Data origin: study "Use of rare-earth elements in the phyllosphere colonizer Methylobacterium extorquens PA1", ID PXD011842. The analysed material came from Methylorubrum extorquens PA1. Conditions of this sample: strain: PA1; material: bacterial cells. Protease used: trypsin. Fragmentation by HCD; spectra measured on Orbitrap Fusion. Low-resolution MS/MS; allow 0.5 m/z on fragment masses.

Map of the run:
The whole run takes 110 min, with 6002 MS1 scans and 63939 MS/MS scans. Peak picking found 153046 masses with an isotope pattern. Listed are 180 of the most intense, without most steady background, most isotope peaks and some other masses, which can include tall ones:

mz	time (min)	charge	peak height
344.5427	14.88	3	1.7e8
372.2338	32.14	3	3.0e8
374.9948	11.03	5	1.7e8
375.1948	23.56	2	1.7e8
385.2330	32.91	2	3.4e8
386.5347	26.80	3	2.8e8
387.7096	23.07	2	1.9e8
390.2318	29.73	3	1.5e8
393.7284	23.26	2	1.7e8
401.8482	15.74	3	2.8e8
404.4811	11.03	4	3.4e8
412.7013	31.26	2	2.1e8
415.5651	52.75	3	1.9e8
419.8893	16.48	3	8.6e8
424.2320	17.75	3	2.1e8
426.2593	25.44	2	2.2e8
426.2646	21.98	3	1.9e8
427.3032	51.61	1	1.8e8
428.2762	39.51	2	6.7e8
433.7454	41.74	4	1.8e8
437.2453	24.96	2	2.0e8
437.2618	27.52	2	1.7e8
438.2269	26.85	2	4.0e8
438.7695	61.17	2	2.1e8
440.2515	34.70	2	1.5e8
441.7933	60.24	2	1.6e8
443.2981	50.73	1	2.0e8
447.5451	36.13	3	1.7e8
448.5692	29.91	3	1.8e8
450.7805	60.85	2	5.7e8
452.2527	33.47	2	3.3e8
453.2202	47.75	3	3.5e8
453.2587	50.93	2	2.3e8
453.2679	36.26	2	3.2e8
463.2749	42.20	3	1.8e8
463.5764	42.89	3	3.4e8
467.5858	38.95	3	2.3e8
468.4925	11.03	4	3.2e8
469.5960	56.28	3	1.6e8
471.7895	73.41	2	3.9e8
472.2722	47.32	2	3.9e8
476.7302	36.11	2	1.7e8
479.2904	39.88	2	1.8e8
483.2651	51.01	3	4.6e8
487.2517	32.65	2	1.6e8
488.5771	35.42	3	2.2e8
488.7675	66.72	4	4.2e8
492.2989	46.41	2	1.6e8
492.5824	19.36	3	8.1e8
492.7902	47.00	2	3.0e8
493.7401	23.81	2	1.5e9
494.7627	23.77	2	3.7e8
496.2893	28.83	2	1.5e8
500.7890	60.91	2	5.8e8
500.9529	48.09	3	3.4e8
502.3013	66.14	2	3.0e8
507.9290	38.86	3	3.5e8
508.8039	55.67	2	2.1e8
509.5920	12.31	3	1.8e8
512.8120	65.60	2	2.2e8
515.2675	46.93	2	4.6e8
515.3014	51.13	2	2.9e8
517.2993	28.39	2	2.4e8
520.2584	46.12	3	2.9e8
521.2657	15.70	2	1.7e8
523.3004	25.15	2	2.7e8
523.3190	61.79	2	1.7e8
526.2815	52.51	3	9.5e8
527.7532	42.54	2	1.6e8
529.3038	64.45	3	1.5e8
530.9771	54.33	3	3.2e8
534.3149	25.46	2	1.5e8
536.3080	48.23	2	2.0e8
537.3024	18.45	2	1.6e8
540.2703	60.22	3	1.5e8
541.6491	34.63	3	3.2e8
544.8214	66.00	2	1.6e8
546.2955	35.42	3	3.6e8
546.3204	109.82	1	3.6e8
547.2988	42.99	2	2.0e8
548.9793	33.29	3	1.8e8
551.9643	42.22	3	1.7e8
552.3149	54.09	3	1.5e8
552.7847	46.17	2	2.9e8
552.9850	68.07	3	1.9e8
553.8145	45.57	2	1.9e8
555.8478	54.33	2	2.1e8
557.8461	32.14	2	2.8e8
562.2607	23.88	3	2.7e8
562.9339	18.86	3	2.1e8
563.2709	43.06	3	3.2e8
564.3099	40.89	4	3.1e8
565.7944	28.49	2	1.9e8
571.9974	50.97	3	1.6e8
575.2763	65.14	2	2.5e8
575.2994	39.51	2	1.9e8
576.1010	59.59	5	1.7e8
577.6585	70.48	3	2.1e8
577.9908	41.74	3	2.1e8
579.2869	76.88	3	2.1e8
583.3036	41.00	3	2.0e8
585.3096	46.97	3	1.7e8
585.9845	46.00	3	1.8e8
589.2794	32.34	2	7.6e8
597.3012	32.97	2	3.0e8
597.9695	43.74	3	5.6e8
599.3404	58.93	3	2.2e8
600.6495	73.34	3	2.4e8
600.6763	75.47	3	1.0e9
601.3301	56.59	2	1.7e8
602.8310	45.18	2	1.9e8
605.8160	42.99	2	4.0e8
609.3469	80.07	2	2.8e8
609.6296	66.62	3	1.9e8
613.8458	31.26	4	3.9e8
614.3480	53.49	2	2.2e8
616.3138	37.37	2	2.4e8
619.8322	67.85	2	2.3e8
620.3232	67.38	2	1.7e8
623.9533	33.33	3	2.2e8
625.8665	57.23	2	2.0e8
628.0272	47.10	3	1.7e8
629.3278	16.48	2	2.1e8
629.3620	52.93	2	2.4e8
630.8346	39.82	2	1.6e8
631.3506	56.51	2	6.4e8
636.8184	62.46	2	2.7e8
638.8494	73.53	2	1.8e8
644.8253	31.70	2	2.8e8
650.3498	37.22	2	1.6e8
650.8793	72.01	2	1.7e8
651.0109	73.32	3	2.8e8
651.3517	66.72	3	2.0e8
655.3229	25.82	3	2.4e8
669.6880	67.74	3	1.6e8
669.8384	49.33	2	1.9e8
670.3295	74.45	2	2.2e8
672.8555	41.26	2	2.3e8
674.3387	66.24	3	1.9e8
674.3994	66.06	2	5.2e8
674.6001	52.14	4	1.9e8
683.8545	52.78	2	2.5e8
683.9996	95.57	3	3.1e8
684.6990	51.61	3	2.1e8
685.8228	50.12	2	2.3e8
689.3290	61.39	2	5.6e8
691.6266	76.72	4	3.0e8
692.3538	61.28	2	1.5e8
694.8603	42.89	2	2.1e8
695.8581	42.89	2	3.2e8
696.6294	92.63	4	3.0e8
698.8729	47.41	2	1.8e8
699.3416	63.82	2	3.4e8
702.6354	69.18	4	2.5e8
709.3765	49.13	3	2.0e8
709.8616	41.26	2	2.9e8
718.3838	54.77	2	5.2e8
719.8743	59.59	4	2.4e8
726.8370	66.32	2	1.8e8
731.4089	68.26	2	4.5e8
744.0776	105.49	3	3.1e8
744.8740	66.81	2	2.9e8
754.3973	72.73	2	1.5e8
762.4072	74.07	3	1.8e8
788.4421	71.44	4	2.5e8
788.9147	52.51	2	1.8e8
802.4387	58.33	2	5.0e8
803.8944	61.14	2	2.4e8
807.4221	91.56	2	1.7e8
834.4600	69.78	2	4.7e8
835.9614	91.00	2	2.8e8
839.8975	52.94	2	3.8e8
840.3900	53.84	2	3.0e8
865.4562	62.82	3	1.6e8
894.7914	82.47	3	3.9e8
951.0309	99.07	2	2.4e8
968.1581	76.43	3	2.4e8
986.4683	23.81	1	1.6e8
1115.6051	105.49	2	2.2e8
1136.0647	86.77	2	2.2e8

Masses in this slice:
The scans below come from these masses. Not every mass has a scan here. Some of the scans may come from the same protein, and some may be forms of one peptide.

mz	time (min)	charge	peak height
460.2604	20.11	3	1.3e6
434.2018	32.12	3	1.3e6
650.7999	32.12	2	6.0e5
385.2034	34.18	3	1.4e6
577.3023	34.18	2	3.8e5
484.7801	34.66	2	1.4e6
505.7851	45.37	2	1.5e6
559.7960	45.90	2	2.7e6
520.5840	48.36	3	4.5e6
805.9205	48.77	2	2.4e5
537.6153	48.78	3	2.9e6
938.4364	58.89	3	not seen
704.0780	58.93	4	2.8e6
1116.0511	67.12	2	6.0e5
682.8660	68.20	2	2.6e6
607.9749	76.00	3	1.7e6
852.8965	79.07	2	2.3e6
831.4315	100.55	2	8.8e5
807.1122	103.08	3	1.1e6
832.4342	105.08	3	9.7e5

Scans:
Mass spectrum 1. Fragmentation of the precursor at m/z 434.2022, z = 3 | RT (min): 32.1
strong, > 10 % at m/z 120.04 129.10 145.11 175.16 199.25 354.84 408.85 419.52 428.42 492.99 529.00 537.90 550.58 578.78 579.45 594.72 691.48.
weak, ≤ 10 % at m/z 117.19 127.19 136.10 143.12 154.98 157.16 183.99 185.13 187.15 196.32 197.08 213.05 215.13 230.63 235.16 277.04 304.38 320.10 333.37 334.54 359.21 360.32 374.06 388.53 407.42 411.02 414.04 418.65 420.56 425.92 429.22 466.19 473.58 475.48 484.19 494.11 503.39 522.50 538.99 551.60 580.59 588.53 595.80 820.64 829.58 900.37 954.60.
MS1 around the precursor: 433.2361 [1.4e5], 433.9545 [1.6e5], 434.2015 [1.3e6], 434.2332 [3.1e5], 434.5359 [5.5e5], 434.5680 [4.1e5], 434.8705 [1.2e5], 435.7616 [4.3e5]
Peak labels:
175.16,y1 +R
354.84,y5^2
419.52,y6^2 +E
492.99,y7^2 +F
550.58,y8^2 +D
578.78,y9^2 +G
145.11,b2 +GS
157.16,y1-H2O
691.48,y5-NH3
117.19,a2
428.42,precursor-H2O^3
120.04,imm. F
Ranked matches:
#1 GSGDFETFRER (confidence 0.99)

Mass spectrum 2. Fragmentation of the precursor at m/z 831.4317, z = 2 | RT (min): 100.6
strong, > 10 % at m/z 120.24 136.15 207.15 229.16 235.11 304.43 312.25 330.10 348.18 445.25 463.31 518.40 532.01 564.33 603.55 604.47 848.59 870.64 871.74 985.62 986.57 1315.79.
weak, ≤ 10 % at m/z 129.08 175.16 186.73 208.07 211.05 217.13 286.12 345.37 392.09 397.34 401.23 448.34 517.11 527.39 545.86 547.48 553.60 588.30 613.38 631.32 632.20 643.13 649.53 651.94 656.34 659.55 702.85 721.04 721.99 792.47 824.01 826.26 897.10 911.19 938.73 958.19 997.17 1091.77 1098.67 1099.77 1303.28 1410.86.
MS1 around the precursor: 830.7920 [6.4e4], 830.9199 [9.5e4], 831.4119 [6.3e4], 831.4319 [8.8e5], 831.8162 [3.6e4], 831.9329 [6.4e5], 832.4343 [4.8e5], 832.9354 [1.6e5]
Peak labels:
175.16,y1 +R
304.43,y2 +E
603.55,y4 +WL
870.64,y7 +PAV
985.62,y8 +D
1098.67,y9 +L
235.11,b2 +AY
348.18,b3 +I
463.31,b4 +D
564.33,b5 +T
792.47,b7 +LD
286.12,y2-H2O
1410.86,y12-NH3
217.13,b2-H2O
330.10,b3-H2O
445.25,b4-H2O
659.55,b6-H2O
207.15,a2
649.53,a6
136.15,imm. Y
604.47,y4 isotope
871.74,y7 isotope
1099.77,y9 isotope
Ranked matches:
#1 AYIDTLDPAVWLER (confidence 0.99)

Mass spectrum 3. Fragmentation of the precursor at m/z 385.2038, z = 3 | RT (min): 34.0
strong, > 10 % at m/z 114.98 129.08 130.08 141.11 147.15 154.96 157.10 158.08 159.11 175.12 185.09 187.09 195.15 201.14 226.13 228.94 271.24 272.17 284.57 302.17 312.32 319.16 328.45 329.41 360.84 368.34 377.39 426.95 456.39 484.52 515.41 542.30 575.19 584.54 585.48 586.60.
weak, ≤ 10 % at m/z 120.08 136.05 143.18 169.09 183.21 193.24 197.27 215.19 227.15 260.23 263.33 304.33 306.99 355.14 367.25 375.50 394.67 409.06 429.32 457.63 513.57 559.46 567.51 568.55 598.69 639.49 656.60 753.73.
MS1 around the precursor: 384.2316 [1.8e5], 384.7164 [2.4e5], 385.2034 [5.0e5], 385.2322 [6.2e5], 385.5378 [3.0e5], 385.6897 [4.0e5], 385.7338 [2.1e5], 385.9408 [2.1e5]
Peak labels:
175.12,y1 +R
271.24,y4^2 +LRP
377.39,y6^2 +PD
426.95,y7^2 +V
484.52,y8^2 +D
187.09,b2 +AD
302.17,b3 +D
157.10,y1-H2O
169.09,b2-H2O
Ranked matches:
#1 ADDVPDLRPR (confidence 0.99)

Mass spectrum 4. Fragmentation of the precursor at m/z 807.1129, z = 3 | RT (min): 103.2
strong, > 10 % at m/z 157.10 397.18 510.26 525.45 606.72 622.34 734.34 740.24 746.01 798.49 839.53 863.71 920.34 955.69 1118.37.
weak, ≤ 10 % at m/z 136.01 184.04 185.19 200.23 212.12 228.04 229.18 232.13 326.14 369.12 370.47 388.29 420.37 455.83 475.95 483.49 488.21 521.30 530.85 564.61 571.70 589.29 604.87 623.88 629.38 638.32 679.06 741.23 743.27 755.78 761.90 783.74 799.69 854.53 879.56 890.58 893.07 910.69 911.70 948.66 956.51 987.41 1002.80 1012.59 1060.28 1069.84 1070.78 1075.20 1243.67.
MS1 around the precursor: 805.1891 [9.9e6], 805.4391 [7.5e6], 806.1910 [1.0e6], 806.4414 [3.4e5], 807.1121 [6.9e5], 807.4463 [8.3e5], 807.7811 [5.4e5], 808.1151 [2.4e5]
Peak labels:
232.13,y2 +GR
388.29,y4 +GV
525.45,y5 +H
638.32,y6 +L
839.53,y8 +NS
420.37,y8^2
910.69,y9 +A
455.83,y9^2
1243.67,y12 +GYL
622.34,y12^2
679.06,y13^2 +L
743.27,y14^2 +Q
863.71,y16^2 +LQ
920.34,y17^2 +I
955.69,y18^2 +A
1012.59,y19^2 +N
1069.84,y20^2 +N
1118.37,y21^2 +P
746.01,y21^3
510.26,b5
755.78,b14^2
157.10,y1-H2O or a2
136.01,imm. Y
911.70,y9 isotope
Ranked matches:
#1 AIPNNAILQQLGYLANSLHGVGR (confidence 0.99)

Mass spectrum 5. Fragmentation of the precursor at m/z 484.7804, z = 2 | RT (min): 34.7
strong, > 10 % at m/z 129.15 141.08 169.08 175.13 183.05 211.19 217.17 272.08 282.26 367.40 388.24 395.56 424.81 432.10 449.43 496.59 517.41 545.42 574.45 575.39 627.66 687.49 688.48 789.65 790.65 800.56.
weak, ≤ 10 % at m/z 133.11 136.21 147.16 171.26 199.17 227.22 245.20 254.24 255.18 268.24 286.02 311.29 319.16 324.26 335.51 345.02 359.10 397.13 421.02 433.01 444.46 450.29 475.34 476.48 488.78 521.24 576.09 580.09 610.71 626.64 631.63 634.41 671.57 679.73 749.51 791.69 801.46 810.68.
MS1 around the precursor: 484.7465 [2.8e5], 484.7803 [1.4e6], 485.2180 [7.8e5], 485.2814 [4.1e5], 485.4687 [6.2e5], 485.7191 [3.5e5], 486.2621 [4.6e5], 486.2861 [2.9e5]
Peak labels:
175.13,y1 +R
388.24,y4 +AAA
517.41,y5 +E
574.45,y6 +G
687.49,y7 +I
800.56,y8 +I
449.43,y9^2 +P
169.08,b2 +AP
282.26,b3 +I
395.56,b4 +I
634.41,b7-H2O
141.08,a2
254.24,a3
367.40,a4
575.39,y6 isotope
688.48,y7 isotope
801.46,y8 isotope
Ranked matches:
#1 APIIGEAAAR (confidence 0.99)

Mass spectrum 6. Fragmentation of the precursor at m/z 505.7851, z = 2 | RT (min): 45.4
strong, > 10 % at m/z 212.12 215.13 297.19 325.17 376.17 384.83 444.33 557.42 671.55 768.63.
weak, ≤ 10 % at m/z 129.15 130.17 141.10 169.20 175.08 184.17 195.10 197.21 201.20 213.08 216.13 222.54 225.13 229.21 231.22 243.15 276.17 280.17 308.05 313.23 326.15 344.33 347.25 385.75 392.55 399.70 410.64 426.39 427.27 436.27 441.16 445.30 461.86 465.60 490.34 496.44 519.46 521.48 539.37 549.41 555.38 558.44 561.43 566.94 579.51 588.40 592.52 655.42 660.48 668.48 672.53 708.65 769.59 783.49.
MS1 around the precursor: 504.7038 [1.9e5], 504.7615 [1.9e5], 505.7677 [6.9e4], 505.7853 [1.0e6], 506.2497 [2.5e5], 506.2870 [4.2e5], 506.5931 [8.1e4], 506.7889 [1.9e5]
Peak labels:
175.08,y1 +R
347.25,y3 +AT
444.33,y4 +P
557.42,y5 +I
671.55,y6 +N
768.63,y7 +P
384.83,y7^2
243.15,b2 +EL
427.27,y4-NH3
225.13,b2-H2O
436.27,b4-H2O
549.41,b5-H2O
215.13,a2
445.30,y4 isotope
558.44,y5 isotope
672.53,y6 isotope
769.59,y7 isotope
Ranked matches:
#1 ELPNIPATR (confidence 0.99)

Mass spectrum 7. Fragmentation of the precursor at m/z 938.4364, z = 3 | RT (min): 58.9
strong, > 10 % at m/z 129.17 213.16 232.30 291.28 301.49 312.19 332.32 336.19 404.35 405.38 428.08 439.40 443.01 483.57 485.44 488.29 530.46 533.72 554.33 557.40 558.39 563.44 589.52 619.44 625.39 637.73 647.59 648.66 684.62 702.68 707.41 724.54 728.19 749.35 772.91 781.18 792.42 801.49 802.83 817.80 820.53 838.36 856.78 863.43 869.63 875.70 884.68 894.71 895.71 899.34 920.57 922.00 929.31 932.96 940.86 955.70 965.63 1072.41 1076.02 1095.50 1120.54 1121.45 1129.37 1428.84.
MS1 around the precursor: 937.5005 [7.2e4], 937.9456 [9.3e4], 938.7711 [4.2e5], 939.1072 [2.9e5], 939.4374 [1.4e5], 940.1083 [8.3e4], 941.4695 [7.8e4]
Peak labels:
232.30,y2 +GR
483.57,y4 +NH
554.33,y5 +A
625.39,y6 +A
724.54,y7 +V
884.68,y8 +C(cam)
443.01,y8^2
955.70,y9 +A
802.83,y14^2
1129.37,y20^2
557.40,b5
895.71,b8 +PQI
728.19,b13^2
801.49,b14^2 +F
965.63,b17^2 +EQA
558.39,b5 isotope
Ranked matches:
#1 STRPDPQISLDDEFEQAC(cam)VAANHGR (confidence 0.99)

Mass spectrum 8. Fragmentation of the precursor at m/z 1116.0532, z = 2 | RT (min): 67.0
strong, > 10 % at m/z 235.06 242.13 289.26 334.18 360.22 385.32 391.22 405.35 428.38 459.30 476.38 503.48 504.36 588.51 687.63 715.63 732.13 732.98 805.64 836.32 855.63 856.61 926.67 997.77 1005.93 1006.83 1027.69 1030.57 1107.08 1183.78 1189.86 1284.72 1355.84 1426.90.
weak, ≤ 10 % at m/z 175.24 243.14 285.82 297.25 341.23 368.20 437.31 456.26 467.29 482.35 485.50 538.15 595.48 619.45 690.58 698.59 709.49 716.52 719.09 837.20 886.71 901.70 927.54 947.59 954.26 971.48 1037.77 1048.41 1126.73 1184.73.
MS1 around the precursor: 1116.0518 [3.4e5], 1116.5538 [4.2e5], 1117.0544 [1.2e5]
Peak labels:
175.24,y1 +R
289.26,y2 +N
360.22,y3 +A
459.30,y4 +V
588.51,y5 +E
687.63,y6 +V
855.63,y8 +PA
926.67,y9 +A
997.77,y10 +A
1126.73,y11 +E
1183.78,y12 +G
1284.72,y13 +T
1355.84,y14 +A
1426.90,y15 +A
235.06,b2 +AY
334.18,b3 +V
391.22,b4 +G
504.36,b5 +L
619.45,b6 +D
690.58,b7 +A
805.64,b8 +D
947.59,b10 +AA
1048.41,b11 +T
1030.57,b11-H2O
476.38,a5
1107.08,precursor-H2O^2
856.61,y8 isotope
927.54,y9 isotope
1184.73,y12 isotope
Ranked matches:
#1 AYVGLDADAATGEAAPAVEVANR (confidence 0.99)

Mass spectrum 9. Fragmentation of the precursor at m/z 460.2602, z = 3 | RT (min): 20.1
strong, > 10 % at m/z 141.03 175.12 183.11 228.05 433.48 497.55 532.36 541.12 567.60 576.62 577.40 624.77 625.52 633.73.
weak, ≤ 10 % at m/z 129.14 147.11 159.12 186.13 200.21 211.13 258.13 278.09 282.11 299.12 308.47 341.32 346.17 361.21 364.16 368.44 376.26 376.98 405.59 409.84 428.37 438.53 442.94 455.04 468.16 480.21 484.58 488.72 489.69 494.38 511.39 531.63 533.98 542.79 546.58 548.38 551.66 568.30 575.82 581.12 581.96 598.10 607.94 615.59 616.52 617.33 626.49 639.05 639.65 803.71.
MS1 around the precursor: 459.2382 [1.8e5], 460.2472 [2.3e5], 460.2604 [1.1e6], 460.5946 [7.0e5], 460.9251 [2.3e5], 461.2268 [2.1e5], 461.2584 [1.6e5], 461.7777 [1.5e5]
Peak labels:
175.12,y1 +R
376.98,y6^2
433.48,y7^2 +I
497.55,y8^2 +Q
541.12,y9^2 +S
576.62,y10^2 +A
633.73,y11^2 +N
228.05,b2 +LN
299.12,b3 +A
567.60,y10-H2O^2
200.21,a2
Ranked matches:
#1 LNASQIHNAVRR (confidence 0.99)

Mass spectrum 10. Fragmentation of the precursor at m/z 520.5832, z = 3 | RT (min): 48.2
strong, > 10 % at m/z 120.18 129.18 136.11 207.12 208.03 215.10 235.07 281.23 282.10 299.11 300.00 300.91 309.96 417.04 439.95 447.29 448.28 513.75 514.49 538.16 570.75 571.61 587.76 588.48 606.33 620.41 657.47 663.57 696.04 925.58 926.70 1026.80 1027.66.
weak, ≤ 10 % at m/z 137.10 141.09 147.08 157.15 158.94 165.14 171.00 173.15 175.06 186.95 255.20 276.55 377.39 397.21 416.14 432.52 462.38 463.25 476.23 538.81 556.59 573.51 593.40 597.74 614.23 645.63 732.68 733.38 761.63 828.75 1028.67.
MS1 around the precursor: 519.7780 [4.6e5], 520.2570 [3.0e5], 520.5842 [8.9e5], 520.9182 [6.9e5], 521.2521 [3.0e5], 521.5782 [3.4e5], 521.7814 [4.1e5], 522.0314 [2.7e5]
Peak labels: nothing assigned
Ranked matches: no confident match

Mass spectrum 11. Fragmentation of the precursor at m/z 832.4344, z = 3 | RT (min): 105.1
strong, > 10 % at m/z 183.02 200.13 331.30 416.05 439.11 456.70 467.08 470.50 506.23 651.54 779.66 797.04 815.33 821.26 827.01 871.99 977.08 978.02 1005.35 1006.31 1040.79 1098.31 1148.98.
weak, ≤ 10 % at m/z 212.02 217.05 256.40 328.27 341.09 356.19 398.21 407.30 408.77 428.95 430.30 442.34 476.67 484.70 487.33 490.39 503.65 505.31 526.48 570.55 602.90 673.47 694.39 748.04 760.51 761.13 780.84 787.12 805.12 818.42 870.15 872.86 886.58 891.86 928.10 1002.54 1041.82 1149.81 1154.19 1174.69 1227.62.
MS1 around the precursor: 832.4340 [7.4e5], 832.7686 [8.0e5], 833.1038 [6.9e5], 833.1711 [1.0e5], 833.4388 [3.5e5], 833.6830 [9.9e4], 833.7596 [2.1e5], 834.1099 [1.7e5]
Peak labels:
331.30,y2 +RR
1174.69,y11
779.66,y16^2
815.33,y17^2 +A
928.10,y19^2 +IL
651.54,y20^3 +P
1005.35,y21^2 +G
1040.79,y22^2 +A
1098.31,y23^2 +D
1148.98,y24^2 +T
200.13,b2 +AQ
416.05,b4 +TD
487.33,b5 +A
1227.62,y12-H2O
183.02,b2-NH3
398.21,b4-H2O
Ranked matches:
#1 AQTDAGPILAGLAAAIGAAETDADRR (confidence 0.90)

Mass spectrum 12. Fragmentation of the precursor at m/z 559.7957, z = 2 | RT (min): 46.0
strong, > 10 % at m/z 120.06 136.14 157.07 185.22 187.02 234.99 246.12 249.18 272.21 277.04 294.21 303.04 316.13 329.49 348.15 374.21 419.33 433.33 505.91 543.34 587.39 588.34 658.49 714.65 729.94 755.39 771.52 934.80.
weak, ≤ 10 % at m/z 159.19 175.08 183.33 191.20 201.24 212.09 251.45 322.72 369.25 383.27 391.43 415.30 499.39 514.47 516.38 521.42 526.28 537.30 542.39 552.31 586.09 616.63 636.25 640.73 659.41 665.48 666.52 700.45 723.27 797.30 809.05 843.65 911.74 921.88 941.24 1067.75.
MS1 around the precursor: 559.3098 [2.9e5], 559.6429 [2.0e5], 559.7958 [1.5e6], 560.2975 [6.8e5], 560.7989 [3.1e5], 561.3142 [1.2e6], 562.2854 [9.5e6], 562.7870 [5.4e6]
Peak labels:
175.08,y1 +R
246.12,y2 +A
587.39,y5 +PED
294.21,y5^2
658.49,y6 +A
771.52,y7 +L
934.80,y8 +Y
185.22,b2 +LA
348.15,b3 +Y
514.47,b5-H2O
433.33,a4
157.07,a2 or y1-H2O
136.14,imm. Y
588.34,y5 isotope
659.41,y6 isotope
Ranked matches:
#1 LAYLAPEDAR (confidence 0.99)

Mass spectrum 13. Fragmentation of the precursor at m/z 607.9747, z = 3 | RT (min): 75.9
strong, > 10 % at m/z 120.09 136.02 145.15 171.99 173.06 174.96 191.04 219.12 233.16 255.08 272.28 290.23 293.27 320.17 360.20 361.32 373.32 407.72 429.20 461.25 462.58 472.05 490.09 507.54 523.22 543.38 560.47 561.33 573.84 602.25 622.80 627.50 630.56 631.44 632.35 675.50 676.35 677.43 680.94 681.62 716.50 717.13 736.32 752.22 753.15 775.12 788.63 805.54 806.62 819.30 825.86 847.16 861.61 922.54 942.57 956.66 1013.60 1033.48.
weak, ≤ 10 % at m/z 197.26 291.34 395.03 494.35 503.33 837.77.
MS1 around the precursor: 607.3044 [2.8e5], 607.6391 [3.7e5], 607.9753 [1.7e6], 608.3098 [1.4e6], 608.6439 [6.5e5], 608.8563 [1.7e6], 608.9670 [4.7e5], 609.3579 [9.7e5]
Peak labels:
174.96,y1 +R
272.28,y2 +P
805.54,y7
942.57,y8 +H
472.05,y8^2
1013.60,y9 +A
507.54,y9^2
631.44,y11^2 +FT
680.94,y12^2 +V
716.50,y13^2 +A
752.22,y14^2 +A
825.86,y15^2 +F
173.06,b2 +TA
320.17,b3 +F
543.38,b6-H2O
145.15,a2
602.25,precursor-H2O^3
120.09,imm. F
806.62,y7 isotope
Ranked matches:
#1 TAFAAVFTAHPTFGMPR (confidence 0.99)

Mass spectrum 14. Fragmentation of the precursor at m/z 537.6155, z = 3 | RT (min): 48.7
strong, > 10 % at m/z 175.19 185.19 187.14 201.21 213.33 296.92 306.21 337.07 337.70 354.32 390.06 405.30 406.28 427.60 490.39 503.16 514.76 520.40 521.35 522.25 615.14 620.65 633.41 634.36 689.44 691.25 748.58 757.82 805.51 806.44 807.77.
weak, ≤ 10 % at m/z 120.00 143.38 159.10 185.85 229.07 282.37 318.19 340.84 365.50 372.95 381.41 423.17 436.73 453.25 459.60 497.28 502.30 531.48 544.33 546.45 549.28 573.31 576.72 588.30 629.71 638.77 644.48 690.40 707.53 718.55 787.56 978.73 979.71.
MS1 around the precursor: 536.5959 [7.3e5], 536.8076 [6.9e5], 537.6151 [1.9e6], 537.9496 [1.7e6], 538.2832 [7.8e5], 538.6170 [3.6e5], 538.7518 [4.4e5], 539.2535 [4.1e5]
Peak labels:
175.19,y1 +R
306.21,y2 +M
405.30,y3 +V
520.40,y4 +D
633.41,y5 +L
748.58,y6 +D
805.51,y7 +G
213.33,b2 +LV
549.28,b5 +QHA
707.53,b7 +AS
354.32,b7^2
978.73,b10 +VGD
546.45,b11^2 +L
502.30,y4-H2O
531.48,b5-H2O
689.44,b7-H2O
644.48,b13-H2O^2
185.19,a2
406.28,y3 isotope
521.35,y4 isotope
634.36,y5 isotope
806.44,y7 isotope
Ranked matches:
#1 LVQHAASVGDLDVMR (confidence 0.99)

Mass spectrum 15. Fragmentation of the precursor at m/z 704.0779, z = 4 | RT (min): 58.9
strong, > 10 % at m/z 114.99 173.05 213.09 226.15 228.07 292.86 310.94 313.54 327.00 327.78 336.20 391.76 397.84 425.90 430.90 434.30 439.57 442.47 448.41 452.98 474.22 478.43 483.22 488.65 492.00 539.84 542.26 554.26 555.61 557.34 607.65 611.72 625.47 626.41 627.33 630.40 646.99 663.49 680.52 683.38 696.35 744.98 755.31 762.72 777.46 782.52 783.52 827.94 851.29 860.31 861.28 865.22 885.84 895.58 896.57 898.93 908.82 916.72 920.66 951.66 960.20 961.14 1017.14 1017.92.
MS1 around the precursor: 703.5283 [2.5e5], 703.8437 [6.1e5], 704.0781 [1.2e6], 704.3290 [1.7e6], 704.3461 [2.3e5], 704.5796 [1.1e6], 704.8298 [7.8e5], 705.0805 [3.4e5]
The same neutral mass as scan 7, in a different charge state and at about the same time. Recurring here: scan 7's b5, b8, y4, y5 and y6.
Peak labels:
483.22,y4
554.26,y5 +A
625.47,y6 +A
478.43,y9^2 +AC(cam)V
680.52,y12^2 +FEQ
744.98,y13^2 +E
860.31,y15^2 +DD
916.72,y16^2 +L
960.20,y17^2 +S
557.34,b5
327.78,b6^2 +P
782.52,b7 +Q
391.76,b7^2
895.58,b8 +I
492.00,b9^2 +S
663.49,b12^2 +LDD
626.41,y6 isotope
Ranked matches:
#1 STRPDPQISLDDEFEQAC(cam)VAANHGR (confidence 0.99)

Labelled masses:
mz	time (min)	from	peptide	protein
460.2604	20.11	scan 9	LNASQIHNAVRR	Phosphoenolpyruvate carboxylase (A0A2N9AJ52)
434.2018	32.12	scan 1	GSGDFETFRER	Phosphoenolpyruvate carboxylase (A0A2N9AJ52)
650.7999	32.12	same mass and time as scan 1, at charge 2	GSGDFETFRER	Phosphoenolpyruvate carboxylase (A0A2N9AJ52)
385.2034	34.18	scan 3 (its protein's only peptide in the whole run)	ADDVPDLRPR	CopG family transcriptional regulator (A0A2N9ALS8) (rests on one peptide)
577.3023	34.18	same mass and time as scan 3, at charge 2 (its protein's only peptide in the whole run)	ADDVPDLRPR	CopG family transcriptional regulator (A0A2N9ALS8) (rests on one peptide)
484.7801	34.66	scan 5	APIIGEAAAR	Phosphoenolpyruvate carboxylase (A0A2N9AJ52)
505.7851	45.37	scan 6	ELPNIPATR	Phosphoenolpyruvate carboxylase (A0A2N9AJ52)
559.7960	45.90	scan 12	LAYLAPEDAR	Phosphoenolpyruvate carboxylase (A0A2N9AJ52)
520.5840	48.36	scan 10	unknown	-
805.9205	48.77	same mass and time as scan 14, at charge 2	LVQHAASVGDLDVMR	Phosphoenolpyruvate carboxylase (A0A2N9AJ52)
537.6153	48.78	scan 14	LVQHAASVGDLDVMR	Phosphoenolpyruvate carboxylase (A0A2N9AJ52)
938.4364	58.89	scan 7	STRPDPQISLDDEFEQAC(cam)VAANHGR	Phosphoenolpyruvate carboxylase (A0A2N9AJ52)
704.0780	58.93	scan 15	STRPDPQISLDDEFEQAC(cam)VAANHGR	Phosphoenolpyruvate carboxylase (A0A2N9AJ52)
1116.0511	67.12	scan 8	AYVGLDADAATGEAAPAVEVANR	Phosphoenolpyruvate carboxylase (A0A2N9AJ52)
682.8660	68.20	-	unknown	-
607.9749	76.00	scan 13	TAFAAVFTAHPTFGMPR	Phosphoenolpyruvate carboxylase (A0A2N9AJ52)
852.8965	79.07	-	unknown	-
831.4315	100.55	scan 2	AYIDTLDPAVWLER	Phosphoenolpyruvate carboxylase (A0A2N9AJ52)
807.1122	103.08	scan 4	AIPNNAILQQLGYLANSLHGVGR	Phosphoenolpyruvate carboxylase (A0A2N9AJ52)
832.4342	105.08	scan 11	AQTDAGPILAGLAAAIGAAETDADRR	Phosphoenolpyruvate carboxylase (A0A2N9AJ52)

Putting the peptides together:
- Scans 1, 2, 4, 5, 6, 7, 8, 9, 11, 12, 13, 14 and 15: 12 peptides of Phosphoenolpyruvate carboxylase (TK0001_0777, A0A2N9AJ52, Methylorubrum extorquens). These scans cover residues 100-122, 130-140, 144-160, 179-213, 282-290, 336-361, 384-395, 593-602, 739-761 and 786-814 of its 983 residues.